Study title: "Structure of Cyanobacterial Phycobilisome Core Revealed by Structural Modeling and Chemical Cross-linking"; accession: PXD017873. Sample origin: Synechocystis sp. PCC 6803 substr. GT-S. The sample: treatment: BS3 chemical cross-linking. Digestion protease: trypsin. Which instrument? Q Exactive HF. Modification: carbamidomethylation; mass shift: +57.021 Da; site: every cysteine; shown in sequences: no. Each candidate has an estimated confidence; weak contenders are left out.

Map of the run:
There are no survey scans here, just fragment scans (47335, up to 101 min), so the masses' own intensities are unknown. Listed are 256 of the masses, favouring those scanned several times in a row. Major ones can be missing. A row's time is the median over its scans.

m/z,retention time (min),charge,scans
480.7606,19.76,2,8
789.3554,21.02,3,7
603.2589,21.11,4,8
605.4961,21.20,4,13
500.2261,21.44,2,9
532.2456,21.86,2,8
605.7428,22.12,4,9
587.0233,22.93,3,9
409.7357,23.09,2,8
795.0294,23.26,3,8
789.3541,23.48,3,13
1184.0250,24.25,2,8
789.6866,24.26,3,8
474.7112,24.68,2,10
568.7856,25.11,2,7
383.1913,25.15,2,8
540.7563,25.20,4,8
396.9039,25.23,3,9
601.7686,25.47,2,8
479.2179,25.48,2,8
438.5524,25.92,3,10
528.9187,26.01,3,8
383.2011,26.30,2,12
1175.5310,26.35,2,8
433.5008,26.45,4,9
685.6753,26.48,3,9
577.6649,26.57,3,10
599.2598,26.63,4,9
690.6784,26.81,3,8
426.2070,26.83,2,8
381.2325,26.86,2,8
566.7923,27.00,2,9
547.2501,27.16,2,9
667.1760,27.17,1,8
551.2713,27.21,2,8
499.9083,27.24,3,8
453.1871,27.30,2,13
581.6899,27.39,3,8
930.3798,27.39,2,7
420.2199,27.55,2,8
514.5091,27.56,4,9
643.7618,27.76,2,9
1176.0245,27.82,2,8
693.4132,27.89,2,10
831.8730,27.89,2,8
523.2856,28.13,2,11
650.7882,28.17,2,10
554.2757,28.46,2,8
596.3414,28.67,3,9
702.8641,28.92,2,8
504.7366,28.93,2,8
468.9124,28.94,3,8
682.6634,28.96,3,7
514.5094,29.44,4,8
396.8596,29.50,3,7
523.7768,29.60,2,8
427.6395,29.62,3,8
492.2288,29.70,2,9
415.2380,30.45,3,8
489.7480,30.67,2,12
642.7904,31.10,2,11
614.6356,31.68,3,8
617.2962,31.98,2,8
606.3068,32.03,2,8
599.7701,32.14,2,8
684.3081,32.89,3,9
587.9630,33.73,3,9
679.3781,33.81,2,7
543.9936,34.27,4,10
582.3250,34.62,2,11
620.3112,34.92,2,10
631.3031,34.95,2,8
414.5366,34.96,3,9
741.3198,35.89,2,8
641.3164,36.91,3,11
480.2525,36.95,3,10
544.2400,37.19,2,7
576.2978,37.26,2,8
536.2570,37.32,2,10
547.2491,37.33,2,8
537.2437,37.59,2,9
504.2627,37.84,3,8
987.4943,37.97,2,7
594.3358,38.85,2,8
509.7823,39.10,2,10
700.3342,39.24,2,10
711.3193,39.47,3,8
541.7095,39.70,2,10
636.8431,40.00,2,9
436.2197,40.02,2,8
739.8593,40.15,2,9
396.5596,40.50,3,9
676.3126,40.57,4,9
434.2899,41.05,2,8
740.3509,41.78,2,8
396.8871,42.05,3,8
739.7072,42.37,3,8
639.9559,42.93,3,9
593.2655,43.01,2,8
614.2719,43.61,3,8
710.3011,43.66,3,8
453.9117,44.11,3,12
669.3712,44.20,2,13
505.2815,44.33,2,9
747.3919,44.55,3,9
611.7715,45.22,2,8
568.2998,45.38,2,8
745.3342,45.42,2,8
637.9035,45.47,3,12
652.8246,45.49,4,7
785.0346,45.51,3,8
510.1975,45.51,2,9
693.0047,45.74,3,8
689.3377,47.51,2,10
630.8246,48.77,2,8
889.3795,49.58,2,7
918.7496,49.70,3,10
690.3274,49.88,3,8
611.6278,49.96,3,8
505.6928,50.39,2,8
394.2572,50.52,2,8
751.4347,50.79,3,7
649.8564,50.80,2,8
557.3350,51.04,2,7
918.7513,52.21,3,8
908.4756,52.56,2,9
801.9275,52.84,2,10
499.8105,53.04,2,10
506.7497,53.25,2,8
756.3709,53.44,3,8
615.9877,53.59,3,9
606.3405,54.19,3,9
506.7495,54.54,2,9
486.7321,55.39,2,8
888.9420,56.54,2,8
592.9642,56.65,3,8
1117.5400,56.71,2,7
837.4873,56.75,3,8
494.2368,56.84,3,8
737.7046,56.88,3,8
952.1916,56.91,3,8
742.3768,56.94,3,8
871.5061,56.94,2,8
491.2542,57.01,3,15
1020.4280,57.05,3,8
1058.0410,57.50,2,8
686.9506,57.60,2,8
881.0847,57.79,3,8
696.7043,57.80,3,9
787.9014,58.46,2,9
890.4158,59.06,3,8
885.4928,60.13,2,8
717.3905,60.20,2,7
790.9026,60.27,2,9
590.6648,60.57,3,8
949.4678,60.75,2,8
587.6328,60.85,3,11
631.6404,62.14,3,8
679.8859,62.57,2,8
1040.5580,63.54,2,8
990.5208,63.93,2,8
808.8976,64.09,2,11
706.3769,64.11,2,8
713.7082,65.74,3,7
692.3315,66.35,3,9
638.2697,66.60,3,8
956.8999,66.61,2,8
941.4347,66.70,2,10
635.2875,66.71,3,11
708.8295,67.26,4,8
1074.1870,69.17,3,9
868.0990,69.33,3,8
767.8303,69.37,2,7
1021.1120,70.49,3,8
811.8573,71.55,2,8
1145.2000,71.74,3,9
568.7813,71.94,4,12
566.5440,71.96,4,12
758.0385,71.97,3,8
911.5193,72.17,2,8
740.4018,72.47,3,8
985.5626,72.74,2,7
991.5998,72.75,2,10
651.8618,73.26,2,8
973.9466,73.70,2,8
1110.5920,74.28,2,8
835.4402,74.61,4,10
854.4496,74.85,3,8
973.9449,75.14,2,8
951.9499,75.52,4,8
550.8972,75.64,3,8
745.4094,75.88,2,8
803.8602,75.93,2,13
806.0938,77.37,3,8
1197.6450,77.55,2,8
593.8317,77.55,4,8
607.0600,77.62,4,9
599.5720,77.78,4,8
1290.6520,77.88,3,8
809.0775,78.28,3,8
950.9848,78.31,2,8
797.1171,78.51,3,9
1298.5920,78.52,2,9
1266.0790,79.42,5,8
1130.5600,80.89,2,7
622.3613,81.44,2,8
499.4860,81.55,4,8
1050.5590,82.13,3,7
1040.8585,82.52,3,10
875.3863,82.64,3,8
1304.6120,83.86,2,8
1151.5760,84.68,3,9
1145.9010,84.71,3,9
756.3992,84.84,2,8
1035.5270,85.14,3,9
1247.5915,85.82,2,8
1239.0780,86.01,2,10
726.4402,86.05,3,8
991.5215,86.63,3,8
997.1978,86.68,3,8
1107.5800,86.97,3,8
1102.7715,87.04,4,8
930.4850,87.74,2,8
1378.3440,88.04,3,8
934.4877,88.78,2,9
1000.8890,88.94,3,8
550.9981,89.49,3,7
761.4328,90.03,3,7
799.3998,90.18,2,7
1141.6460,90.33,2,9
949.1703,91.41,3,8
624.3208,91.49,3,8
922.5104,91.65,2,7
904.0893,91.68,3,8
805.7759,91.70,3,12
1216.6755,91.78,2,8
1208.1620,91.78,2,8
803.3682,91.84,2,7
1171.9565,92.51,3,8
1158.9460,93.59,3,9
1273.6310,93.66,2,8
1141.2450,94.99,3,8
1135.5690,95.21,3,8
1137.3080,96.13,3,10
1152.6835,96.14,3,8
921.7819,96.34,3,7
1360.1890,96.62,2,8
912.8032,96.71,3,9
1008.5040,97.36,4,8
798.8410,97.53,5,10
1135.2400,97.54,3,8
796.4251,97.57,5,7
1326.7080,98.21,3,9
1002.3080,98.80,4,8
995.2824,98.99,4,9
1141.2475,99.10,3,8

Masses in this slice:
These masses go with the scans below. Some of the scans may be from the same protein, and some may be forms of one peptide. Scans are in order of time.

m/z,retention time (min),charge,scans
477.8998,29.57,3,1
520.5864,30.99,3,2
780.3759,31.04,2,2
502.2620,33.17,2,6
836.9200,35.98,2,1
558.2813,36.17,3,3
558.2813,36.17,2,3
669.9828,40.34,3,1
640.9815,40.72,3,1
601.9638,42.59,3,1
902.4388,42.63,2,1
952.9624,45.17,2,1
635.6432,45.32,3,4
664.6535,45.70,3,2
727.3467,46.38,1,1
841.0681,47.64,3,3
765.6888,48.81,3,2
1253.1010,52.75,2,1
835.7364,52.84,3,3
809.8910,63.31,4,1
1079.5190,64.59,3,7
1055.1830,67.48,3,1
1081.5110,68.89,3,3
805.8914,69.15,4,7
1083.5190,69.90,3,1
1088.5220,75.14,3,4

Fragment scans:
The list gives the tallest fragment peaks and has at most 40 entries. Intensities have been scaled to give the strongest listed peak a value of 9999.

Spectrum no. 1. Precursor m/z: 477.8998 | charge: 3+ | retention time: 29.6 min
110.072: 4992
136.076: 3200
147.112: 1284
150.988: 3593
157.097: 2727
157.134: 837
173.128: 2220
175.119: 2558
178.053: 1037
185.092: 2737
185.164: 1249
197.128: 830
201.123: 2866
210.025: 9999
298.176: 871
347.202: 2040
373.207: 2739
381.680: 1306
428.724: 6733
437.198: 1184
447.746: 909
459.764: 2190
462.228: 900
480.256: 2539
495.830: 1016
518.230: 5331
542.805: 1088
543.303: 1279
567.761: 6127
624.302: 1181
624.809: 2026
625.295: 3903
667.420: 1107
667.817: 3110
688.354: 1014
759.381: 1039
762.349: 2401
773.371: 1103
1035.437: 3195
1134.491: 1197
What each peak is: {"y1 +R": 175.119, "y3 +TA": 347.202, "y4 +D": 462.228, "y5 +Y": 625.295, "y6 +H": 762.349, "y6++": 381.680, "y9 +GSE": 1035.437, "y9++": 518.230, "y10++ +V": 567.761, "y11++ +I": 624.302, "y12++ +S": 667.817, "b2 +PS": 185.092, "b3 +I": 298.176, "y7-H2O++": 437.198, "a2": 157.097, "int SI-CO": 173.128, "int SI": 201.123, "imm. H": 110.072, "imm. Y": 136.076}
Leading candidate: PSIVGSEHYDTAR, probability 0.99

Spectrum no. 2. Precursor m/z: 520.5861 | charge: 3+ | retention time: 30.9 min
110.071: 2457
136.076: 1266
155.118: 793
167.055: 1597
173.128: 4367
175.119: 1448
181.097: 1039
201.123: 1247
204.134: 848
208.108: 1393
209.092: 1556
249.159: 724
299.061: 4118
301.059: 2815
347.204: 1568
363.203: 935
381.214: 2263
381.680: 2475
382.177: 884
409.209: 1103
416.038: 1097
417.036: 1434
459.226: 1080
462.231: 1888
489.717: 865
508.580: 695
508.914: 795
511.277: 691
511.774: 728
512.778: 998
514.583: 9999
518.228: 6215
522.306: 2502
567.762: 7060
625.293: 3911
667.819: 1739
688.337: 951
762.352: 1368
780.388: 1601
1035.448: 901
Compared with scan 1, the neutral mass is about 128.06 Da heavier. The peaks in common include that scan's y4, y5, y6, y6++, y9, y9++, y10++ and y12++.
What each peak is: {"y1 +R": 175.119, "y3 +TA": 347.204, "y4 +D": 462.231, "y5 +Y": 625.293, "y6 +H": 762.352, "y6++": 381.680, "y8++ +SE": 489.717, "y9 +G": 1035.448, "y9++": 518.228, "y10++ +V": 567.762, "y12++ +SI": 667.819, "b2-H2O": 208.108, "b2-NH3": 209.092, "b4-NH3": 409.209, "b8-H2O": 780.388, "b9-H2O++": 459.226, "p-H2O+++": 514.583, "int SI-CO": 173.128, "int SI": 201.123, "imm. H": 110.071, "imm. Y": 136.076}
Leading candidate: QPSIVGSEHYDTAR, probability 0.99

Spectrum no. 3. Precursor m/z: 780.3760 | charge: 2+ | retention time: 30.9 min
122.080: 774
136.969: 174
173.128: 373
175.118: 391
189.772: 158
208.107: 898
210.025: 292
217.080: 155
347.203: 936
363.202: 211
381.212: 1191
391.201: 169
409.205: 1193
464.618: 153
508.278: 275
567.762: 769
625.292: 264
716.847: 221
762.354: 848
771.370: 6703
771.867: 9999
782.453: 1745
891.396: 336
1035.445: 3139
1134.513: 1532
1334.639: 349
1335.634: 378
The same neutral mass as scan 2, in a different charge state and at about the same time. Shared peaks include scan 2's y1, y3, y5, y6, y9 and y10++.
What each peak is: {"y1 +R": 175.118, "y3 +TA": 347.203, "y5 +YD": 625.292, "y6 +H": 762.354, "y7 +E": 891.396, "y9 +GS": 1035.445, "y10 +V": 1134.513, "y10++": 567.762, "y12 +SI": 1334.639, "b2-H2O": 208.107, "b4-NH3": 409.205, "b5-NH3": 508.278, "p-H2O++": 771.370, "p-NH3++": 771.867, "int SE": 217.080, "y12 M+1": 1335.634}
Leading candidate: QPSIVGSEHYDTAR, probability 0.99

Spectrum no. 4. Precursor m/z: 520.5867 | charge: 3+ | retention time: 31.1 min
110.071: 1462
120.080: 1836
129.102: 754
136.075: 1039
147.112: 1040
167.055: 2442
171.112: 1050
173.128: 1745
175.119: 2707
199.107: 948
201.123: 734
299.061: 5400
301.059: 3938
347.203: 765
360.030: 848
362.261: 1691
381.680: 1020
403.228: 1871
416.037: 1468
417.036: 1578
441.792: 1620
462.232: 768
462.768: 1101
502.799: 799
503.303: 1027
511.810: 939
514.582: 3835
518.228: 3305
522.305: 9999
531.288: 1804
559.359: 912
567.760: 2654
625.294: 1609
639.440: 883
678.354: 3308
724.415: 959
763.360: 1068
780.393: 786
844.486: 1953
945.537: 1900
The same neutral mass as scan 3, in a different charge state and at about the same time. Shared peaks include scan 3's y1, y3, y5 and y10++.
What each peak is: {"y1 +R": 175.119, "y3 +TA": 347.203, "y4 +D": 462.232, "y5 +Y": 625.294, "y6++ +H": 381.680, "y9++ +GSE": 518.228, "y10++ +V": 567.760, "b8-H2O": 780.393, "p-H2O+++": 514.582, "imm. H": 110.071, "imm. Y": 136.075}
Leading candidate: QPSIVGSEHYDTAR, probability 0.99

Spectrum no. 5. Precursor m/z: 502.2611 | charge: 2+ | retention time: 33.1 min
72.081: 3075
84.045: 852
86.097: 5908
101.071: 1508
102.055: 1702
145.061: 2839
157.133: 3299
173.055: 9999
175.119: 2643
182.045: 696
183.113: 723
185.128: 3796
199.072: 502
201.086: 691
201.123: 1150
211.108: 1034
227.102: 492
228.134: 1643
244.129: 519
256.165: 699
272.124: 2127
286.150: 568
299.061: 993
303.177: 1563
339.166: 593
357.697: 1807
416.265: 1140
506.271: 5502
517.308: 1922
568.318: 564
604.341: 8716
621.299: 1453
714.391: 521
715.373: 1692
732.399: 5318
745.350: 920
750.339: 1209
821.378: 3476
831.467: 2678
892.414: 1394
What each peak is: {"y1 +R": 175.119, "y2 +Q": 303.177, "y3 +L": 416.265, "y4 +T": 517.308, "y5 +S": 604.341, "y6 +Q": 732.399, "y7 +V": 831.467, "b1 +(carb)-E": 173.055, "b2 +V": 272.124, "y2-NH3": 286.150, "y6-H2O": 714.391, "y6-NH3": 715.373, "y6-H2O++": 357.697, "a1": 145.061, "a2": 244.129, "int VQ": 228.134, "imm. V": 72.081, "imm. E-H2O": 84.045, "imm. L/I": 86.097, "imm. Q": 101.071, "imm. E": 102.055}
Leading candidate: (carb)-EVQSTLQR, probability 0.90

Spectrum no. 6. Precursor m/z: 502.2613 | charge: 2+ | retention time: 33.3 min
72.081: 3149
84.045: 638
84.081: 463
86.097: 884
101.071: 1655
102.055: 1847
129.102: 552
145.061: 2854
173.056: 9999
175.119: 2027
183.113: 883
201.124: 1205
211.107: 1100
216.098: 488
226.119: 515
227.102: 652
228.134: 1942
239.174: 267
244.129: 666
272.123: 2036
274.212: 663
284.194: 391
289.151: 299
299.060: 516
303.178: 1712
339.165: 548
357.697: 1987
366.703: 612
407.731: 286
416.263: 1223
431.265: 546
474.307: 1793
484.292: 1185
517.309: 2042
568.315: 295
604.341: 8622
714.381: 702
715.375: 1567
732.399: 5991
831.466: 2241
Same precursor as scan 5 and at about the same time. Shared peaks include scan 5's b2, y1, y2, y3, y4, y5, y6 and y7.
What each peak is: {"y1 +R": 175.119, "y2 +Q": 303.178, "y3 +L": 416.263, "y4 +T": 517.309, "y5 +S": 604.341, "y6 +Q": 732.399, "y6++": 366.703, "y7 +V": 831.466, "b1 +(carb)-E": 173.056, "b2 +V": 272.123, "y6-NH3": 715.375, "y6-H2O++": 357.697, "a1": 145.061, "a2": 244.129, "int QS": 216.098, "int VQ": 228.134, "imm. V": 72.081, "imm. E-H2O": 84.045, "imm. L/I": 86.097, "imm. Q": 101.071, "imm. E": 102.055}
Leading candidate: (carb)-EVQSTLQR, probability 0.90

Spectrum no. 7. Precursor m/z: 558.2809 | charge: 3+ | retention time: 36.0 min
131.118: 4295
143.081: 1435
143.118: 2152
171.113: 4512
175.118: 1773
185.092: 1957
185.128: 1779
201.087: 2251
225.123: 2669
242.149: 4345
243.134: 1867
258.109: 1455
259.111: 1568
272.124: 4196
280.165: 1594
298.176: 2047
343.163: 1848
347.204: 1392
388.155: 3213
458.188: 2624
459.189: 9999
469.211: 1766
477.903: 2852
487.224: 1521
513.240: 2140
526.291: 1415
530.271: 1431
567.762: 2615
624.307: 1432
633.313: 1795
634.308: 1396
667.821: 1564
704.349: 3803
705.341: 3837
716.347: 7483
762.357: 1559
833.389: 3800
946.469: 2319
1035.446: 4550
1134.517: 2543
Against scan 4, the neutral mass is about 113.08 Da heavier. Recurring here: that scan's y1, y3 and y10++.
What each peak is: {"y1 +R": 175.118, "y3 +TA": 347.204, "y6 +HYD": 762.357, "y9 +GSE": 1035.446, "y10 +V": 1134.517, "y10++": 567.762, "y11++ +I": 624.307, "y12++ +S": 667.821, "y13++ +P": 716.347, "y13+++": 477.903, "b2 +LQ": 242.149, "b2-NH3": 225.123, "b13-H2O++": 705.341, "int PSI-H2O": 280.165, "int PSI": 298.176}
Leading candidate: LQPSIVGSEHYDTAR, probability 0.99

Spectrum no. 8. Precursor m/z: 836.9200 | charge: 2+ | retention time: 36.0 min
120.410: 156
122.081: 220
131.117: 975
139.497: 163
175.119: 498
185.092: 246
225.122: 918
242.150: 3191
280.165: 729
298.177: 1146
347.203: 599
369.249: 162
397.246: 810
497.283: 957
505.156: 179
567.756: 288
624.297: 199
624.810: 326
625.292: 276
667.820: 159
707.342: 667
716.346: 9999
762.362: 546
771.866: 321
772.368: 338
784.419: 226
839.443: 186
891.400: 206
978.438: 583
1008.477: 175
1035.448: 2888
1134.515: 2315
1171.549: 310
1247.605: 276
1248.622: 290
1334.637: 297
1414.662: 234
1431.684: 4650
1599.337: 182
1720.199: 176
The same neutral mass as scan 7, at another charge and at about the same time. Recurring here: that scan's y3, y6, y9, y10, y10++, y11++, y12++ and y13++.
What each peak is: {"y1 +R": 175.119, "y3 +TA": 347.203, "y5 +YD": 625.292, "y6 +H": 762.362, "y7 +E": 891.400, "y8 +S": 978.438, "y9 +G": 1035.448, "y10 +V": 1134.515, "y10++": 567.756, "y11 +I": 1247.605, "y11++": 624.297, "y12 +S": 1334.637, "y12++": 667.820, "y13 +P": 1431.684, "y13++": 716.346, "b2 +LQ": 242.150, "y13-NH3": 1414.662, "y13-H2O++": 707.342, "y14-NH3++": 771.866, "b2-NH3": 225.122, "int PS": 185.092, "int PSI-H2O": 280.165, "int PSI": 298.177, "int PSIV": 397.246, "y14-NH3++ M+1": 772.368}
Leading candidate: LQPSIVGSEHYDTAR, probability 0.99

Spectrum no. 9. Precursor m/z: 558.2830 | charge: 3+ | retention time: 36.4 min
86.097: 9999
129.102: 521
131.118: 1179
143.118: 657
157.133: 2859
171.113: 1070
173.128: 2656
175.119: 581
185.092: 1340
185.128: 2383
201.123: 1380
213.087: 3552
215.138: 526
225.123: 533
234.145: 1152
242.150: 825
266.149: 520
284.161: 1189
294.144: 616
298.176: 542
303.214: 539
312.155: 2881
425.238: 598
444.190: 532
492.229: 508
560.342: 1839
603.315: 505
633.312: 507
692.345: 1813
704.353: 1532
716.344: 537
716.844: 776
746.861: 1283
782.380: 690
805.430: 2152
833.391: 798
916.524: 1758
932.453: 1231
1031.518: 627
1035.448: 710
What each peak is: {"y1 +R": 175.119, "y9": 1035.448, "y13++": 716.344, "b2 +LQ": 242.150, "b2-NH3": 225.123, "b10-NH3": 1031.518, "int PSI": 298.176, "imm. L/I": 86.097, "y13++ M+1": 716.844}
Leading candidate: LQPSIVGSEHYDTAR, probability 0.40

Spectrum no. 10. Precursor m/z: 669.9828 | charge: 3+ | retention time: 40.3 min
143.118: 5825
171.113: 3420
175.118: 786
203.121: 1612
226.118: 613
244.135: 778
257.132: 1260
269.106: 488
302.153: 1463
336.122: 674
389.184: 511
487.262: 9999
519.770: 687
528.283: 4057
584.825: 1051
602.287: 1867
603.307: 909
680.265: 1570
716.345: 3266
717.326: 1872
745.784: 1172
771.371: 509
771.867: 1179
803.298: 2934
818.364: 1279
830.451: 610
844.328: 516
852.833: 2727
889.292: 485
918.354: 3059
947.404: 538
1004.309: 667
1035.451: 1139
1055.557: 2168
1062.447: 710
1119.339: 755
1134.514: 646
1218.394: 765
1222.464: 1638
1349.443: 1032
Relative to scan 8, the neutral mass is about 335.10 Da heavier. The peaks in common include that scan's y1, y9, y10 and y13++.
What each peak is: {"y1 +R": 175.118, "y9": 1035.451, "y10 +V": 1134.514, "y13++ +PSI": 716.345, "b3 +STM(ox)": 336.122, "y14-H2O++": 771.371, "y14-NH3++": 771.867}
Leading candidate: STM(ox)LQPSIVGSEHYDTAR, probability 0.60

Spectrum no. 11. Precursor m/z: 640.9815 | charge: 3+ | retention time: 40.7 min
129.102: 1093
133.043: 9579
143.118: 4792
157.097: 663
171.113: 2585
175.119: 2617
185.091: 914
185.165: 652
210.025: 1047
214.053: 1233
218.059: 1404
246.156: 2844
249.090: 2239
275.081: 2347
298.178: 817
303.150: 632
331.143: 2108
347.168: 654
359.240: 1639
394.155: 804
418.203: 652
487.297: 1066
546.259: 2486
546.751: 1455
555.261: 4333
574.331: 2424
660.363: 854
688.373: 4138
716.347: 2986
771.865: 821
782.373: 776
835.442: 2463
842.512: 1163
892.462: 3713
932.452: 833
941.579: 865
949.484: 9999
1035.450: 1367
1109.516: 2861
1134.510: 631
Compared with scan 8, the neutral mass is about 248.10 Da heavier. The peaks in common include scan 8's y1, y9, y10 and y13++.
What each peak is: {"y1 +R": 175.119, "y2 +A": 246.156, "y9": 1035.450, "y10 +V": 1134.510, "y13++ +PSI": 716.347, "b2 +TM(ox)": 249.090, "y14-NH3++": 771.865, "b2-CH4SO": 185.091, "b3-CH4SO": 298.178}
Leading candidate: TM(ox)LQPSIVGSEHYDTAR, probability 0.65

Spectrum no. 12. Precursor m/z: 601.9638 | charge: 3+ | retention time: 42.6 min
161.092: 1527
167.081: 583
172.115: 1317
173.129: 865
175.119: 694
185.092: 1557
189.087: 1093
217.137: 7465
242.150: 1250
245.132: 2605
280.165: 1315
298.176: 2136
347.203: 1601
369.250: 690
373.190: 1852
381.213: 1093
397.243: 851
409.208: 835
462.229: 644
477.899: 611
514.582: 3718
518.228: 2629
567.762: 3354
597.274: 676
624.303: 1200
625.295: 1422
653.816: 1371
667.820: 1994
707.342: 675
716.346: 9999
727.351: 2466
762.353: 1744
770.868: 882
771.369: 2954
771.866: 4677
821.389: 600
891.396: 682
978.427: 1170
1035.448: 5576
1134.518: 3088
Relative to scan 8, the neutral mass is about 131.04 Da heavier. The peaks in common include scan 8's y7, y8, y9, y10, y10++, y11++, y12++ and y13++. Moved by the same mass: scan 8's b2 to 373.190 (b3 here).
What each peak is: {"y1 +R": 175.119, "y3 +TA": 347.203, "y4 +D": 462.229, "y5 +Y": 625.295, "y6 +H": 762.353, "y7 +E": 891.396, "y8 +S": 978.427, "y9 +G": 1035.448, "y9++": 518.228, "y10 +V": 1134.518, "y10++": 567.762, "y11++ +I": 624.303, "y12++ +S": 667.820, "y13++ +P": 716.346, "y13+++": 477.899, "b2 +ML": 245.132, "b3 +Q": 373.190, "y13-H2O++": 707.342, "y14-H2O++": 771.369, "y14-NH3++": 771.866, "a2": 217.137, "int PS-H2O": 167.081, "int PS": 185.092, "int LQ": 242.150, "int PSI-H2O": 280.165, "int PSI": 298.176, "int PSIV": 397.243}
Leading candidate: MLQPSIVGSEHYDTAR, probability 0.99

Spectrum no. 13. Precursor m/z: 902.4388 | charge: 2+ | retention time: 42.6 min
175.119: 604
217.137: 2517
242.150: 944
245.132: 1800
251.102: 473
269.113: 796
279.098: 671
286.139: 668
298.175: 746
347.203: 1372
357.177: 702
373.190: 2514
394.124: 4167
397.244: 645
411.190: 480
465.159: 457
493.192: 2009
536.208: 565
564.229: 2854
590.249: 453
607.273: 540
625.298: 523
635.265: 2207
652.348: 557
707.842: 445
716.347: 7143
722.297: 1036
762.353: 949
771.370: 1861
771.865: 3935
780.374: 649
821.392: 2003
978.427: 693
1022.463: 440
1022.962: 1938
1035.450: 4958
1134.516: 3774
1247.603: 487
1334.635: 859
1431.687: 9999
Same neutral mass as scan 12, in a different charge state and at about the same time. The peaks in common include that scan's y1, y3, y5, y6, y8, y9, y10 and y13++.
What each peak is: {"y1 +R": 175.119, "y3 +TA": 347.203, "y5 +YD": 625.298, "y6 +H": 762.353, "y8 +SE": 978.427, "y9 +G": 1035.450, "y10 +V": 1134.516, "y11 +I": 1247.603, "y12 +S": 1334.635, "y13 +P": 1431.687, "y13++": 716.347, "y14++ +Q": 780.374, "b2 +ML": 245.132, "b3 +Q": 373.190, "y14-H2O++": 771.370, "y14-NH3++": 771.865, "b6-H2O": 652.348, "a2": 217.137, "int LQ": 242.150, "int YD-CO": 251.102, "int YD": 279.098, "int PSI": 298.175, "int PSIV": 397.244}
Leading candidate: MLQPSIVGSEHYDTAR, probability 0.99

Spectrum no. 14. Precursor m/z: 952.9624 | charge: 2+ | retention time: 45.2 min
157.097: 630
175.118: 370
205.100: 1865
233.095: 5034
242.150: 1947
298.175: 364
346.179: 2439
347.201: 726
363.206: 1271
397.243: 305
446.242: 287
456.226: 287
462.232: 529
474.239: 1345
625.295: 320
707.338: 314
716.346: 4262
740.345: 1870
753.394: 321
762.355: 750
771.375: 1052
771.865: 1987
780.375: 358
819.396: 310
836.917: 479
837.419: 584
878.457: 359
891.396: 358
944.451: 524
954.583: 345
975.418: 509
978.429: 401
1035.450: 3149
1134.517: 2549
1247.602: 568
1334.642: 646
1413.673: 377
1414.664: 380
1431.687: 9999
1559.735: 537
Relative to scan 12, this peptide measures about 101.04 Da heavier. Recurring here: that scan's y4, y5, y6, y7, y8, y9, y10 and y13++. Moved by the same mass: that scan's b2 to 346.179 (b3 here), b3 to 474.239 (b4 here).
What each peak is: {"y1 +R": 175.118, "y3 +TA": 347.201, "y4 +D": 462.232, "y5 +Y": 625.295, "y6 +H": 762.355, "y7 +E": 891.396, "y8 +S": 978.429, "y9 +G": 1035.450, "y10 +V": 1134.517, "y11 +I": 1247.602, "y12 +S": 1334.642, "y13 +P": 1431.687, "y13++": 716.346, "y14 +Q": 1559.735, "y14++": 780.375, "y15++ +L": 836.917, "b2 +TM": 233.095, "b3 +L": 346.179, "b4 +Q": 474.239, "y13-H2O": 1413.673, "y13-NH3": 1414.664, "y13-H2O++": 707.338, "y14-H2O++": 771.375, "y14-NH3++": 771.865, "b4-H2O": 456.226, "b7-H2O": 753.394, "a2": 205.100, "a4": 446.242, "p-NH3++": 944.451, "int VG": 157.097, "int LQ": 242.150, "int PSI": 298.175, "int PSIV": 397.243, "y15++ M+1": 837.419}
Leading candidate: TMLQPSIVGSEHYDTAR, probability 0.99

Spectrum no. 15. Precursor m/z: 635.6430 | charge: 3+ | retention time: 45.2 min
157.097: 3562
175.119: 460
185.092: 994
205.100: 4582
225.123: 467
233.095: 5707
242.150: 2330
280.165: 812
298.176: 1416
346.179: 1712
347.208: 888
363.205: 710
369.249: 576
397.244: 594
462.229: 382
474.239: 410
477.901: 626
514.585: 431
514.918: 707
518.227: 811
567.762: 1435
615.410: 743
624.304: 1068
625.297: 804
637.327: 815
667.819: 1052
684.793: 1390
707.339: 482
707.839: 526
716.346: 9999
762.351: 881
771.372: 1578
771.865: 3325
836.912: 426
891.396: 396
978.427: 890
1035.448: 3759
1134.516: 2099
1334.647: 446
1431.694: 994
Same neutral mass as scan 14, in a different charge state and at about the same time. The peaks in common include scan 14's y7, y8, y9, y10, y12, y13, y13++ and y15++.
What each peak is: {"y1 +R": 175.119, "y3 +TA": 347.208, "y4 +D": 462.229, "y5 +Y": 625.297, "y6 +H": 762.351, "y7 +E": 891.396, "y8 +S": 978.427, "y9 +G": 1035.448, "y9++": 518.227, "y10 +V": 1134.516, "y10++": 567.762, "y11++ +I": 624.304, "y12 +S": 1334.647, "y12++": 667.819, "y13 +P": 1431.694, "y13++": 716.346, "y15++ +LQ": 836.912, "b2 +TM": 233.095, "b3 +L": 346.179, "b4 +Q": 474.239, "y13-H2O++": 707.339, "y13-NH3++": 707.839, "y14-H2O++": 771.372, "y14-NH3++": 771.865, "a2": 205.100, "int VG": 157.097, "int PS": 185.092, "int LQ": 242.150, "int PSI-H2O": 280.165, "int PSI": 298.176, "int PSIV": 397.244}
Leading candidate: TMLQPSIVGSEHYDTAR, probability 0.99

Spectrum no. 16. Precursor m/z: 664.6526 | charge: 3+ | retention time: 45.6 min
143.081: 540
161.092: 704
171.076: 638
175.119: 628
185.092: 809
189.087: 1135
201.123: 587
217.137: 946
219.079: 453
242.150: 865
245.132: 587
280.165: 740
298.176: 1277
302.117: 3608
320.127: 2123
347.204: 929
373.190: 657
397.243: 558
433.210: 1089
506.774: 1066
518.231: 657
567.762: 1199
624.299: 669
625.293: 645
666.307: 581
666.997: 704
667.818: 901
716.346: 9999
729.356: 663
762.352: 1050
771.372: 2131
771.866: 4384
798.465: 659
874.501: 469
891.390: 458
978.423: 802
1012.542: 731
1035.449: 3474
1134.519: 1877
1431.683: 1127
Compared with scan 14, this peptide measures about 87.03 Da heavier. Shared peaks include scan 14's y5, y6, y7, y8, y9, y10, y13 and y13++. Shifted by that mass: scan 14's b2 to 320.127 (b3 here), b3 to 433.210 (b4 here).
What each peak is: {"y1 +R": 175.119, "y3 +TA": 347.204, "y5 +YD": 625.293, "y6 +H": 762.352, "y7 +E": 891.390, "y8 +S": 978.423, "y9 +G": 1035.449, "y9++": 518.231, "y10 +V": 1134.519, "y10++": 567.762, "y11++ +I": 624.299, "y12++ +S": 667.818, "y13 +P": 1431.683, "y13++": 716.346, "b2 +ST": 189.087, "b3 +M": 320.127, "b4 +L": 433.210, "y14-H2O++": 771.372, "y14-NH3++": 771.866, "b2-H2O": 171.076, "b3-H2O": 302.117, "a2": 161.092, "int PS": 185.092, "int SI": 201.123, "int ML-CO": 217.137, "int LQ": 242.150, "int ML": 245.132, "int PSI-H2O": 280.165, "int PSI": 298.176, "int MLQ": 373.190, "int PSIV": 397.243}
Leading candidate: STMLQPSIVGSEHYDTAR, probability 0.99

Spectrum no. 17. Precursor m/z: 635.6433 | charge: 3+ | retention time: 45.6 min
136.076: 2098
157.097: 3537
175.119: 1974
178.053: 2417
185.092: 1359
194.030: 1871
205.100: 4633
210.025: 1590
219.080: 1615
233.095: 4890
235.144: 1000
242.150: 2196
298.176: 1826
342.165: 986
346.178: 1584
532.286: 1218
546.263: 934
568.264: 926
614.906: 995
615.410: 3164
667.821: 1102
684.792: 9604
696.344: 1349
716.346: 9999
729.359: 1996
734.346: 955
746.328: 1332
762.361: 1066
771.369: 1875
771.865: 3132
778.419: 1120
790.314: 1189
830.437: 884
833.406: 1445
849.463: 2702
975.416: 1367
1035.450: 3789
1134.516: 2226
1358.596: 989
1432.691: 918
The same precursor as scan 15 and at about the same time. Recurring here: that scan's b2, b3, y1, y9, y10, y12++ and y13++.
What each peak is: {"y1 +R": 175.119, "y9": 1035.450, "y10 +V": 1134.516, "y12++ +SI": 667.821, "y13++ +P": 716.346, "b2 +TM": 233.095, "b3 +L": 346.178, "y14-H2O++": 771.369, "y14-NH3++": 771.865, "a2": 205.100, "int VG": 157.097, "int PS": 185.092, "int LQ": 242.150, "int PSI": 298.176, "imm. Y": 136.076}
Leading candidate: TMLQPSIVGSEHYDTAR, probability 0.99

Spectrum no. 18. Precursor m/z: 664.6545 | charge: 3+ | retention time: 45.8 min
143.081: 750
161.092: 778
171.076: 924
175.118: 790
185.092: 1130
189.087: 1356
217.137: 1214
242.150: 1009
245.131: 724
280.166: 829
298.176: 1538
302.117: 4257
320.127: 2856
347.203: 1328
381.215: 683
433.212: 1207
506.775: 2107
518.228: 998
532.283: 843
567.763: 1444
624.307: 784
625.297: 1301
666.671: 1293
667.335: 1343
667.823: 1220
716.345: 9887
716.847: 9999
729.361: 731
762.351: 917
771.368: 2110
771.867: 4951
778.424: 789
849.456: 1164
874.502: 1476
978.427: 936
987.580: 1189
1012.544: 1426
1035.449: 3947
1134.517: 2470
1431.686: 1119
The same precursor as scan 16 and at about the same time. Recurring here: that scan's y9, y9++, y10, y10++, y11++, y12++, y13 and y13++.
What each peak is: {"y1 +R": 175.118, "y3 +TA": 347.203, "y5 +YD": 625.297, "y6 +H": 762.351, "y8 +SE": 978.427, "y9 +G": 1035.449, "y9++": 518.228, "y10 +V": 1134.517, "y10++": 567.763, "y11++ +I": 624.307, "y12++ +S": 667.823, "y13 +P": 1431.686, "y13++": 716.345, "b2 +ST": 189.087, "b3 +M": 320.127, "b4 +L": 433.212, "y14-H2O++": 771.368, "y14-NH3++": 771.867, "b2-H2O": 171.076, "b3-H2O": 302.117, "a2": 161.092, "int PS": 185.092, "int ML-CO": 217.137, "int LQ": 242.150, "int ML": 245.131, "int PSI-H2O": 280.166, "int PSI": 298.176, "y13++ M+1": 716.847}
Leading candidate: STMLQPSIVGSEHYDTAR, probability 0.99

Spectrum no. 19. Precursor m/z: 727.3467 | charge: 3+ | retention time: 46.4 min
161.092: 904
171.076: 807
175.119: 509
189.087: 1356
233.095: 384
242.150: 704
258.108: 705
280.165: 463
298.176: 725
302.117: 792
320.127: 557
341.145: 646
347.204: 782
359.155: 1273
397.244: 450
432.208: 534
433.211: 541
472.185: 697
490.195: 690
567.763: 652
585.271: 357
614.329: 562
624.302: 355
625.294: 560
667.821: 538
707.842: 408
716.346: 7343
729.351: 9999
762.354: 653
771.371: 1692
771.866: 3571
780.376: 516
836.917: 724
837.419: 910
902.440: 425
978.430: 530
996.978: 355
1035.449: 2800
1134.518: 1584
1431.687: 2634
Compared with scan 18, the neutral mass is about 188.08 Da heavier. Recurring here: that scan's y8, y9, y10, y10++, y11++, y12++, y13 and y13++.
What each peak is: {"y1 +R": 175.119, "y3 +TA": 347.204, "y5 +YD": 625.294, "y6 +H": 762.354, "y8 +SE": 978.430, "y9 +G": 1035.449, "y10 +V": 1134.518, "y10++": 567.763, "y11++ +I": 624.302, "y12++ +S": 667.821, "y13 +P": 1431.687, "y13++": 716.346, "y14++ +Q": 780.376, "y15++ +L": 836.917, "y16++ +M": 902.440, "b2 +ST": 189.087, "y14-H2O++": 771.371, "y14-NH3++": 771.866, "b2-H2O": 171.076, "b3-H2O": 258.108, "b4-H2O": 359.155, "b5-H2O": 490.195, "a2": 161.092, "int TM": 233.095, "int LQ": 242.150, "int PSI-H2O": 280.165, "int PSI": 298.176, "int STM-H2O": 302.117, "int STM": 320.127, "int PSIV": 397.244, "int STML": 433.211, "y15++ M+1": 837.419}
Leading candidate: STSTMLQPSIVGSEHYDTAR, probability 0.99

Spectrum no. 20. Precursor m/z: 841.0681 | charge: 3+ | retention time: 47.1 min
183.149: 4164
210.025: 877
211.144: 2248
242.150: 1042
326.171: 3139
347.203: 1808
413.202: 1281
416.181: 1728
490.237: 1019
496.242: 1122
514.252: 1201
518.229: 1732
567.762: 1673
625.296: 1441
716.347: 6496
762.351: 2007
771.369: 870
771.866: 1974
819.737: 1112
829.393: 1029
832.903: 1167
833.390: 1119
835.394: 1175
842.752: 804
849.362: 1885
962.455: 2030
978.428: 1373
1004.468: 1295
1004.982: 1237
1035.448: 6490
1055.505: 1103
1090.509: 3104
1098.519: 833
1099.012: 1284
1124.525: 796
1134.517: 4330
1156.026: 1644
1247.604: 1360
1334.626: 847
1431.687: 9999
Against scan 19, this peptide measures about 341.16 Da heavier. Recurring here: scan 19's y5, y6, y8, y9, y10, y10++, y13 and y13++.
What each peak is: {"y3 +TAR": 347.203, "y5 +YD": 625.296, "y6 +H": 762.351, "y8 +SE": 978.428, "y9 +G": 1035.448, "y9++": 518.229, "y10 +V": 1134.517, "y10++": 567.762, "y11 +I": 1247.604, "y12 +S": 1334.626, "y13 +P": 1431.687, "y13++": 716.347, "y18++": 1004.468, "y20++ +ST": 1098.519, "y21++ +D": 1156.026, "b2 +PL": 211.144, "b3 +D": 326.171, "b4 +S": 413.202, "b5 +T": 514.252, "b8 +STM(ox)": 849.362, "b9 +L": 962.455, "b10 +Q": 1090.509, "y14-H2O++": 771.369, "y14-NH3++": 771.866, "b5-H2O": 496.242, "a2": 183.149, "p-CH4SO+++": 819.737, "p-NH3+++": 835.394, "int LQ": 242.150, "int TM(ox)LQ": 490.237, "y20++ M+1": 1099.012}
Leading candidate: PLDSTSTM(ox)LQPSIVGSEHYDTAR, probability 0.99

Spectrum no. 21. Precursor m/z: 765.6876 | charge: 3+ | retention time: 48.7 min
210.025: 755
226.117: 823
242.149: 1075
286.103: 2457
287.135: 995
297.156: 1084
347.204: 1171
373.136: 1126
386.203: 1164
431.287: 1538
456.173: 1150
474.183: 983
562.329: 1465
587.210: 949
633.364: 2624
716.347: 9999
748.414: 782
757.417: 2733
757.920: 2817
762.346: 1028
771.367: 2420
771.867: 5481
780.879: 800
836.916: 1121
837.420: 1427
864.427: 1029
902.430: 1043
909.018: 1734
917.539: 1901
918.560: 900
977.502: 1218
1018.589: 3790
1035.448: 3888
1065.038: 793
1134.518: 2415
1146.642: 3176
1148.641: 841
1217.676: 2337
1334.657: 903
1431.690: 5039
Against scan 19, the neutral mass is about 115.02 Da heavier. Recurring here: that scan's y3, y6, y9, y10, y13, y13++, y15++ and y16++.
What each peak is: {"y3 +TAR": 347.204, "y6 +HYD": 762.346, "y9 +GSE": 1035.448, "y10 +V": 1134.518, "y13 +PSI": 1431.690, "y13++": 716.347, "y15++ +LQ": 836.916, "y16++ +M": 902.430, "y14-H2O++": 771.367, "y14-NH3++": 771.867, "b3-H2O": 286.103, "b4-H2O": 373.136, "b5-H2O": 474.183, "int QP": 226.117, "int LQ": 242.149, "y15++ M+1": 837.420}
Leading candidate: DSTSTMLQPSIVGSEHYDTAR, probability 0.90

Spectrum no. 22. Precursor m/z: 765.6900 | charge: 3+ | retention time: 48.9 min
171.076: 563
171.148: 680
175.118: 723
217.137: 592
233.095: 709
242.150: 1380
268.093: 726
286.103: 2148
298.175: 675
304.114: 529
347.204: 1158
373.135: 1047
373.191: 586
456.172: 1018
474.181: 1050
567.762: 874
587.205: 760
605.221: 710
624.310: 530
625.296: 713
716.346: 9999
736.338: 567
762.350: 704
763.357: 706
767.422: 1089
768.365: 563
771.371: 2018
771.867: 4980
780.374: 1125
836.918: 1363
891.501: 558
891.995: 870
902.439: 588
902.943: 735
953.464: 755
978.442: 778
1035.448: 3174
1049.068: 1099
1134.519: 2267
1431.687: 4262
Same precursor as scan 21 and at about the same time. Recurring here: that scan's y3, y6, y9, y10, y13, y13++, y15++ and y16++.
What each peak is: {"y1 +R": 175.118, "y3 +TA": 347.204, "y5 +YD": 625.296, "y6 +H": 762.350, "y9 +GSE": 1035.448, "y10 +V": 1134.519, "y10++": 567.762, "y11++ +I": 624.310, "y13 +PS": 1431.687, "y13++": 716.346, "y14++ +Q": 780.374, "y15++ +L": 836.918, "y16++ +M": 902.439, "b3 +DST": 304.114, "y14-H2O++": 771.371, "y14-NH3++": 771.867, "b3-H2O": 286.103, "b4-H2O": 373.135, "b5-H2O": 474.181, "b6-H2O": 605.221, "int TM": 233.095, "int LQ": 242.150, "int PSI": 298.175, "int MLQ": 373.191, "y16++ M+1": 902.943}
Leading candidate: DSTSTMLQPSIVGSEHYDTAR, probability 0.99

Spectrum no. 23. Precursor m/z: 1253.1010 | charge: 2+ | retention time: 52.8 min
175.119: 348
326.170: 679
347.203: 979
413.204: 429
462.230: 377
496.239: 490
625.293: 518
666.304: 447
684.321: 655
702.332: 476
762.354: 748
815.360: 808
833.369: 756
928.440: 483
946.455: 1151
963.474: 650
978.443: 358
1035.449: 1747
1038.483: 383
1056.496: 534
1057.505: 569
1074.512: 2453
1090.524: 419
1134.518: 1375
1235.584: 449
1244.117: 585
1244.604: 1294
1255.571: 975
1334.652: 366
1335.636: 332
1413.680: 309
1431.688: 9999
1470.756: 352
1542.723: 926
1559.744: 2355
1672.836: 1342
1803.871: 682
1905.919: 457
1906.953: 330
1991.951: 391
Compared with scan 20, the neutral mass is about 16.00 Da lighter. Recurring here: scan 20's b3, b4, y3, y5, y6, y9, y10 and y13. Shifted by that mass, divided by the ion's charge: scan 20's b8 to 833.369, b9 to 946.455, b10 to 1074.512, y20++ to 1090.524.
What each peak is: {"y1 +R": 175.119, "y3 +TA": 347.203, "y4 +D": 462.230, "y5 +Y": 625.293, "y6 +H": 762.354, "y9 +GSE": 1035.449, "y10 +V": 1134.518, "y13 +PSI": 1431.688, "y14 +Q": 1559.744, "y15 +L": 1672.836, "y16 +M": 1803.871, "y18 +ST": 1991.951, "y20++ +ST": 1090.524, "b3 +PLD": 326.170, "b4 +S": 413.204, "b7 +TST": 702.332, "b8 +M": 833.369, "b9 +L": 946.455, "b10 +Q": 1074.512, "b14": 1470.756, "y13-H2O": 1413.680, "y14-NH3": 1542.723, "y19-NH3++": 1038.483, "b5-H2O": 496.239, "b7-H2O": 684.321, "b8-H2O": 815.360, "b9-H2O": 928.440, "b10-H2O": 1056.496, "b10-H2O M+1": 1057.505}
Leading candidate: PLDSTSTMLQPSIVGSEHYDTAR, probability 0.99

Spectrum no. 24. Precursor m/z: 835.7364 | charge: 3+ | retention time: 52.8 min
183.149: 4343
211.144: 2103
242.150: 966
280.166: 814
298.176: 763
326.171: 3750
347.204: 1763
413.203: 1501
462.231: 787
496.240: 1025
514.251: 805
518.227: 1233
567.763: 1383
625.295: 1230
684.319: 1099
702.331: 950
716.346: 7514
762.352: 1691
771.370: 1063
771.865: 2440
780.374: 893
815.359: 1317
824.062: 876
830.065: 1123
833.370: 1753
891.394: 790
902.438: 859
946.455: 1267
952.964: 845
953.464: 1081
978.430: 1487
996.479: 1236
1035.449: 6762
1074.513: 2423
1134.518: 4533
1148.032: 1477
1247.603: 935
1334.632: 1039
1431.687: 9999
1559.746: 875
The same neutral mass as scan 23, at another charge and at about the same time. The peaks in common include scan 23's y3, y4, y5, y6, y9, y10, y13 and y14.
What each peak is: {"y3 +TAR": 347.204, "y4 +D": 462.231, "y5 +Y": 625.295, "y6 +H": 762.352, "y7 +E": 891.394, "y8 +S": 978.430, "y9 +G": 1035.449, "y9++": 518.227, "y10 +V": 1134.518, "y10++": 567.763, "y11 +I": 1247.603, "y12 +S": 1334.632, "y13 +P": 1431.687, "y13++": 716.346, "y14 +Q": 1559.746, "y14++": 780.374, "y16++ +ML": 902.438, "y17++ +T": 952.964, "y18++ +S": 996.479, "y21++ +DST": 1148.032, "b2 +PL": 211.144, "b3 +D": 326.171, "b4 +S": 413.203, "b5 +T": 514.251, "b7 +ST": 702.331, "b8 +M": 833.370, "b9 +L": 946.455, "b10 +Q": 1074.513, "y14-H2O++": 771.370, "y14-NH3++": 771.865, "b5-H2O": 496.240, "b7-H2O": 684.319, "b8-H2O": 815.359, "a2": 183.149, "a3": 298.176, "p-NH3+++": 830.065, "int LQ": 242.150, "y17++ M+1": 953.464}
Leading candidate: PLDSTSTMLQPSIVGSEHYDTAR, probability 0.99

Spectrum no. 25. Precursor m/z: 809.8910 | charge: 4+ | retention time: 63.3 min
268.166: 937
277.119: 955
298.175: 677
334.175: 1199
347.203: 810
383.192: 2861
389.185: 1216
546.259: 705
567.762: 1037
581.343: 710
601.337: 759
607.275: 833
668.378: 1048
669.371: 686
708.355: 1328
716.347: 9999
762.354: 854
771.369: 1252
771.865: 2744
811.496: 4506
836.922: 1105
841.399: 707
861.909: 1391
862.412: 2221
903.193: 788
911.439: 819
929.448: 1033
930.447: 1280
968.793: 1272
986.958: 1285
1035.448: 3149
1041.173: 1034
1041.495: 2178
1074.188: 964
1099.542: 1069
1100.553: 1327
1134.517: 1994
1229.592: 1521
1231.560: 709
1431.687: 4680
Compared with scan 20, the neutral mass is about 715.35 Da heavier. The peaks in common include scan 20's y3, y6, y9, y10, y10++ and y13. Shifted by that mass: scan 20's b5 to 1229.592 (b12 here).
What each peak is: {"y3 +TAR": 347.203, "y6 +HYD": 762.354, "y9 +GSE": 1035.448, "y10 +V": 1134.517, "y10++": 567.762, "y13 +PSI": 1431.687, "y15++ +LQ": 836.922, "b3 +GIY": 334.175, "b6 +PAV": 601.337, "b12": 1229.592, "y14-H2O++": 771.369, "y14-NH3++": 771.865, "int PAV": 268.166, "int PSI": 298.175, "int PAVD": 383.192, "int M(ox)LQ": 389.185}
Leading candidate: GIYPAVDPLDSTSTM(ox)LQPSIVGSEHYDTAR, probability 0.90

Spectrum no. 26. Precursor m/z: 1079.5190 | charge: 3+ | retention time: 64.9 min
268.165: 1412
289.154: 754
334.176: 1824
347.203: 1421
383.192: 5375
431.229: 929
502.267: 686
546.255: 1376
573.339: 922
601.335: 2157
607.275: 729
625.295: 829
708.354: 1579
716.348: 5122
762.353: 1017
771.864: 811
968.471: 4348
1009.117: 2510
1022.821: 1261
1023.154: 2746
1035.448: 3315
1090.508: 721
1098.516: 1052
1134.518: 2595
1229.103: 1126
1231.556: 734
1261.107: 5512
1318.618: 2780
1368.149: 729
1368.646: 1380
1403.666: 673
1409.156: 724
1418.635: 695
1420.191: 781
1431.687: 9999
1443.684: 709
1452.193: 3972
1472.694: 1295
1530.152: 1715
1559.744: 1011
Same neutral mass as scan 25, in a different charge state, but 2 min later. Shared peaks include that scan's b3, b6, y3, y6, y9, y10 and y13.
What each peak is: {"y3 +TAR": 347.203, "y5 +YD": 625.295, "y6 +H": 762.353, "y9 +GSE": 1035.448, "y10 +V": 1134.518, "y13 +PSI": 1431.687, "y14 +Q": 1559.744, "y20++": 1098.516, "y23++ +PLD": 1261.107, "y24++ +D": 1318.618, "y25++ +V": 1368.149, "y26++ +A": 1403.666, "y27++ +P": 1452.193, "y28+++ +Y": 1022.821, "b3 +GIY": 334.176, "b4 +P": 431.229, "b5 +A": 502.267, "b6 +V": 601.335, "y14-NH3++": 771.864, "y23-CH4SO++": 1229.103, "y27-CH4SO++": 1420.191, "y27-NH3++": 1443.684, "a6": 573.339, "int PAV": 268.165, "int PAVD": 383.192, "y28+++ M+1": 1023.154, "y25++ M+1": 1368.646}
Leading candidate: GIYPAVDPLDSTSTM(ox)LQPSIVGSEHYDTAR, probability 0.90

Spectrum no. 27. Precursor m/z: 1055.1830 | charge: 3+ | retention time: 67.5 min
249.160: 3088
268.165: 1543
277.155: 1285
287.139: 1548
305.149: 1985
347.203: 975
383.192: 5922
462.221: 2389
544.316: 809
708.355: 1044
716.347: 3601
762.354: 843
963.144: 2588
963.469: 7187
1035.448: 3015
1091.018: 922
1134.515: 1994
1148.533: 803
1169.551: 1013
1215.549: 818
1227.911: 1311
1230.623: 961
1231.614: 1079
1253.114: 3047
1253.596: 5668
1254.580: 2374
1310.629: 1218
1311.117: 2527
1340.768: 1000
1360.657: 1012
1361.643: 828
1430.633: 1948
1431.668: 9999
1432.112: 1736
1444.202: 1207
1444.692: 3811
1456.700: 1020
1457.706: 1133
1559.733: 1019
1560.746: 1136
Against scan 23, the neutral mass is about 658.34 Da heavier. The peaks in common include that scan's y3, y6, y9, y10, y13 and y14. Moved by the same mass: scan 23's b7 to 1360.657 (b13 here).
What each peak is: {"y3 +TAR": 347.203, "y6 +HYD": 762.354, "y9 +GSE": 1035.448, "y10 +V": 1134.515, "y13 +PSI": 1431.668, "y13++": 716.347, "y14 +Q": 1559.733, "y23++": 1253.114, "y24++ +D": 1310.629, "y27++ +PAV": 1444.202, "b2 +IY": 277.155, "b5 +PAV": 544.316, "b13": 1360.657, "a2": 249.160, "int PAV": 268.165, "int PAVD": 383.192, "y27++ M+1": 1444.692, "y14 M+1": 1560.746}
Leading candidate: IYPAVDPLDSTSTMLQPSIVGSEHYDTAR, probability 0.90

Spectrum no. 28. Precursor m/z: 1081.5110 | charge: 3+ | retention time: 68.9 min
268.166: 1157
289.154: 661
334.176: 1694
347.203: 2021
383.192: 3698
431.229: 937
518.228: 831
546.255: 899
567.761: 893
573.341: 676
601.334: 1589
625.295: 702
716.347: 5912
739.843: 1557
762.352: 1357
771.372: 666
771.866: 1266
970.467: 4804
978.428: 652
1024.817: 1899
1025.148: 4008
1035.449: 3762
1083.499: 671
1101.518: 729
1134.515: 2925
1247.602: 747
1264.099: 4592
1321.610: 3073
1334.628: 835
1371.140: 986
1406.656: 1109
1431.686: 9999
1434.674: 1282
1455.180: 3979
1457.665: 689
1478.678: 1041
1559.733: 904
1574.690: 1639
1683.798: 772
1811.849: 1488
Compared with scan 26, this peptide measures about 5.98 Da heavier. Recurring here: scan 26's b6, y3, y5, y6, y9, y10, y13 and y14. Shifted by that mass, divided by the ion's charge: that scan's y23++ to 1264.099, y24++ to 1321.610, y25++ to 1371.140, y26++ to 1406.656, y27++ to 1455.180.
What each peak is: {"y3 +TAR": 347.203, "y5 +YD": 625.295, "y6 +H": 762.352, "y8 +SE": 978.428, "y9 +G": 1035.449, "y9++": 518.228, "y10 +V": 1134.515, "y10++": 567.761, "y11 +I": 1247.602, "y12 +S": 1334.628, "y13 +P": 1431.686, "y14 +Q": 1559.733, "y23++": 1264.099, "y24++ +D": 1321.610, "y25++ +V": 1371.140, "y26++ +A": 1406.656, "y27++ +P": 1455.180, "y28+++ +Y": 1024.817, "b3 +GIY": 334.176, "b4 +P": 431.229, "b6 +AV": 601.334, "b16": 1683.798, "b17 +Q": 1811.849, "y14-H2O++": 771.372, "y14-NH3++": 771.866, "a6": 573.341, "int PAV": 268.166, "int PAVD": 383.192, "y28+++ M+1": 1025.148}
Leading candidate: GIYPAVDPLDSTSTMLQPSIVGSEHYDTAR with a sodium ion in place of a proton (+21.982 Da) (unlocalised), probability 0.90

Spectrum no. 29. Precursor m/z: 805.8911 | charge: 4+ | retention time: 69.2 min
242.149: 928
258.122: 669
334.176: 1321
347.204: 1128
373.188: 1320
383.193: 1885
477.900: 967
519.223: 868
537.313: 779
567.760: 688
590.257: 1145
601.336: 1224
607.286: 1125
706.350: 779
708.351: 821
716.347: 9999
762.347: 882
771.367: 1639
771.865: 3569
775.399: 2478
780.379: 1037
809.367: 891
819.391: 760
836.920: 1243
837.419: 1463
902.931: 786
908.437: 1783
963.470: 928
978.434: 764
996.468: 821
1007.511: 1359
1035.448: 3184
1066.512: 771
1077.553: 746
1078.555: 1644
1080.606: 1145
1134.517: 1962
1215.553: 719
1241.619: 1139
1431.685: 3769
Relative to scan 25, this peptide measures about 16.00 Da lighter. The peaks in common include scan 25's b6, y3, y6, y9, y10, y10++, y13 and y15++.
What each peak is: {"y3 +TAR": 347.204, "y6 +HYD": 762.347, "y8 +SE": 978.434, "y9 +G": 1035.448, "y10 +V": 1134.517, "y10++": 567.760, "y13 +PSI": 1431.685, "y13++": 716.347, "y13+++": 477.900, "y14++ +Q": 780.379, "y15++ +L": 836.920, "b3 +GIY": 334.176, "b6 +PAV": 601.336, "y5-H2O": 607.286, "y14-H2O++": 771.367, "y14-NH3++": 771.865, "int LQ": 242.149, "int MLQ": 373.188, "int PAVD": 383.193, "y15++ M+1": 837.419}
Leading candidate: GIYPAVDPLDSTSTMLQPSIVGSEHYDTAR, probability 0.90

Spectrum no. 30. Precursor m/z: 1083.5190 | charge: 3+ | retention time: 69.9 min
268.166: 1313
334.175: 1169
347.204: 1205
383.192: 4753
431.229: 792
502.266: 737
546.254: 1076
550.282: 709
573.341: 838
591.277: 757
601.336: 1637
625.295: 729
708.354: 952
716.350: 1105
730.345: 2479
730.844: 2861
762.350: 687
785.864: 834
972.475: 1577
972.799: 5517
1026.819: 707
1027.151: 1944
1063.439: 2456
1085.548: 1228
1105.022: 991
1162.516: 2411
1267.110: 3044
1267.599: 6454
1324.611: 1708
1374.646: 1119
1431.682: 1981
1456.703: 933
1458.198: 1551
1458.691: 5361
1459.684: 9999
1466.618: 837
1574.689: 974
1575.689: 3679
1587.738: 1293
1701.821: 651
What each peak is: {"y3 +TAR": 347.204, "y5 +YD": 625.295, "y6 +H": 762.350, "y9 +GS(fo)E": 1063.439, "y10 +V": 1162.516, "y13 +PSI": 1459.684, "y13++": 730.345, "y14 +Q": 1587.738, "y23++": 1267.110, "y24++ +D": 1324.611, "y27++ +PAV": 1458.198, "y28+++ +Y": 1026.819, "b3 +GIY": 334.175, "b4 +P": 431.229, "b5 +A": 502.266, "b6 +V": 601.336, "y14-NH3++": 785.864, "a6": 573.341, "int PAV": 268.166, "int PAVD": 383.192, "y13++ M+1": 730.844, "y28+++ M+1": 1027.151}
Leading candidate: GIYPAVDPLDSTSTMLQPSIVGS(fo)EHYDTAR, probability 0.40

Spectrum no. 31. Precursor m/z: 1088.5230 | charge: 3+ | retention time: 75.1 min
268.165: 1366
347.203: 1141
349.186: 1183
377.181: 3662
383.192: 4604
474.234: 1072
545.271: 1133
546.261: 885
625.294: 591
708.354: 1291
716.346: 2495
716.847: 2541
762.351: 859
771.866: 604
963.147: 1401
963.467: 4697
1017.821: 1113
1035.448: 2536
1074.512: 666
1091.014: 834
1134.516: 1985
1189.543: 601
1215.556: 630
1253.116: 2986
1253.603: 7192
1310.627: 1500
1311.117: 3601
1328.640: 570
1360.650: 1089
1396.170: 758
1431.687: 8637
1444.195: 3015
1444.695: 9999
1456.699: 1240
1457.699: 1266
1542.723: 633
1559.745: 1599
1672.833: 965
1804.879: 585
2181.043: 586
What each peak is: {"y3 +TAR": 347.203, "y5 +YD": 625.294, "y6 +H": 762.351, "y9 +GSE": 1035.448, "y10 +V": 1134.516, "y13 +PSI": 1431.687, "y13++": 716.346, "y14 +Q": 1559.745, "y15 +L": 1672.833, "y27++": 1444.195, "b3 +(carb)-GIY": 377.181, "b4 +P": 474.234, "b5 +A": 545.271, "y14-NH3": 1542.723, "y14-NH3++": 771.866, "a3": 349.186, "int PAV": 268.165, "int PAVD": 383.192, "y13++ M+1": 716.847, "y27++ M+1": 1444.695}
Leading candidate: (carb)-GIYPAVDPLDSTSTMLQPSIVGSEHYDTAR, probability 0.35

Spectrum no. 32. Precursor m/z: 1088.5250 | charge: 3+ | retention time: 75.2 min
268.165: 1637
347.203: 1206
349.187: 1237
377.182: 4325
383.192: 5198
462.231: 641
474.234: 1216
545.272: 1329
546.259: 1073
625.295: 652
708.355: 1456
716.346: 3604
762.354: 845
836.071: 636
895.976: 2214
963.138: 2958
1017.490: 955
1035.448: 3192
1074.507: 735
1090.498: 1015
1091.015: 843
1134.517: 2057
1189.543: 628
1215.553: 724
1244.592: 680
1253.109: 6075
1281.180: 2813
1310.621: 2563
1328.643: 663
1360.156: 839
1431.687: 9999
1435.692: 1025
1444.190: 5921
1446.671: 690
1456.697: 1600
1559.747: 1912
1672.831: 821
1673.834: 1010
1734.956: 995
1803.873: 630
Compared with scan 29, the neutral mass is about 43.02 Da heavier. Shared peaks include that scan's y3, y6, y9, y10, y13 and y13++.
What each peak is: {"y3 +TAR": 347.203, "y4 +D": 462.231, "y5 +Y": 625.295, "y6 +H": 762.354, "y9 +GSE": 1035.448, "y10 +V": 1134.517, "y13 +PSI": 1431.687, "y13++": 716.346, "y14 +Q": 1559.747, "y15 +L": 1672.831, "y16 +M": 1803.873, "y23++": 1253.109, "y24++ +D": 1310.621, "y25++ +V": 1360.156, "y27++ +PA": 1444.190, "y28+++ +Y": 1017.490, "b3 +(carb)-GIY": 377.182, "b4 +P": 474.234, "b5 +A": 545.272, "y23-NH3++": 1244.592, "y27-NH3++": 1435.692, "a3": 349.187, "int PAV": 268.165, "int PAVD": 383.192, "y15 M+1": 1673.834}
Leading candidate: (carb)-GIYPAVDPLDSTSTMLQPSIVGSEHYDTAR, probability 0.85

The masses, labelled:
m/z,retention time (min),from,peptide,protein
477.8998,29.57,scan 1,PSIVGSEHYDTAR,atpD
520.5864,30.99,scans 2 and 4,QPSIVGSEHYDTAR,atpD
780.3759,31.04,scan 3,QPSIVGSEHYDTAR,atpD
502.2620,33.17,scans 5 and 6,(carb)-EVQSTLQR,atpD
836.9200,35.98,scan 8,LQPSIVGSEHYDTAR,atpD
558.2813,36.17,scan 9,LQPSIVGSEHYDTAR (only a guess),"atpD, if the peptide is right"
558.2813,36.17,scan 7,LQPSIVGSEHYDTAR,atpD
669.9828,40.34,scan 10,STM(ox)LQPSIVGSEHYDTAR (uncertain),"atpD, if the peptide is right"
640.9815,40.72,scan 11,TM(ox)LQPSIVGSEHYDTAR (uncertain),"atpD, if the peptide is right"
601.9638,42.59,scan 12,MLQPSIVGSEHYDTAR,atpD
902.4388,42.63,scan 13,MLQPSIVGSEHYDTAR,atpD
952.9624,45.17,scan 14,TMLQPSIVGSEHYDTAR,atpD
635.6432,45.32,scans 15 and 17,TMLQPSIVGSEHYDTAR,atpD
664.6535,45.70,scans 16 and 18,STMLQPSIVGSEHYDTAR,atpD
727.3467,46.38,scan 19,STSTMLQPSIVGSEHYDTAR,atpD
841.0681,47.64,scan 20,PLDSTSTM(ox)LQPSIVGSEHYDTAR,atpD
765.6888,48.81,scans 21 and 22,DSTSTMLQPSIVGSEHYDTAR,atpD
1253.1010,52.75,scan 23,PLDSTSTMLQPSIVGSEHYDTAR,atpD
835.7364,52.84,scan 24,PLDSTSTMLQPSIVGSEHYDTAR,atpD
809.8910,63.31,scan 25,GIYPAVDPLDSTSTM(ox)LQPSIVGSEHYDTAR,atpD
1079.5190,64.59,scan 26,GIYPAVDPLDSTSTM(ox)LQPSIVGSEHYDTAR,atpD
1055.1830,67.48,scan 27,IYPAVDPLDSTSTMLQPSIVGSEHYDTAR,atpD
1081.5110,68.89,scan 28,GIYPAVDPLDSTSTMLQPSIVGSEHYDTAR + a sodium ion in place of a proton (+21.982 Da) (site open),atpD
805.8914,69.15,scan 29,GIYPAVDPLDSTSTMLQPSIVGSEHYDTAR,atpD
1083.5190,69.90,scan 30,GIYPAVDPLDSTSTMLQPSIVGS(fo)EHYDTAR (only a guess),"atpD, if the peptide is right"
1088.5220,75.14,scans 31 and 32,(carb)-GIYPAVDPLDSTSTMLQPSIVGSEHYDTAR,atpD

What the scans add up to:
- Scans 1, 2, 3, 4, 5, 6, 7, 8, 12, 13, 14, 15, 16, 17, 18, 19, 20, 21, 22, 23, 24, 25, 26, 27, 28, 29 and 32: 12 peptides of ATP synthase subunit beta (atpD, P26527). These scans cover residues 350-387 of its 483 residues. Scans 9, 10, 11, 30 and 31 may belong here too.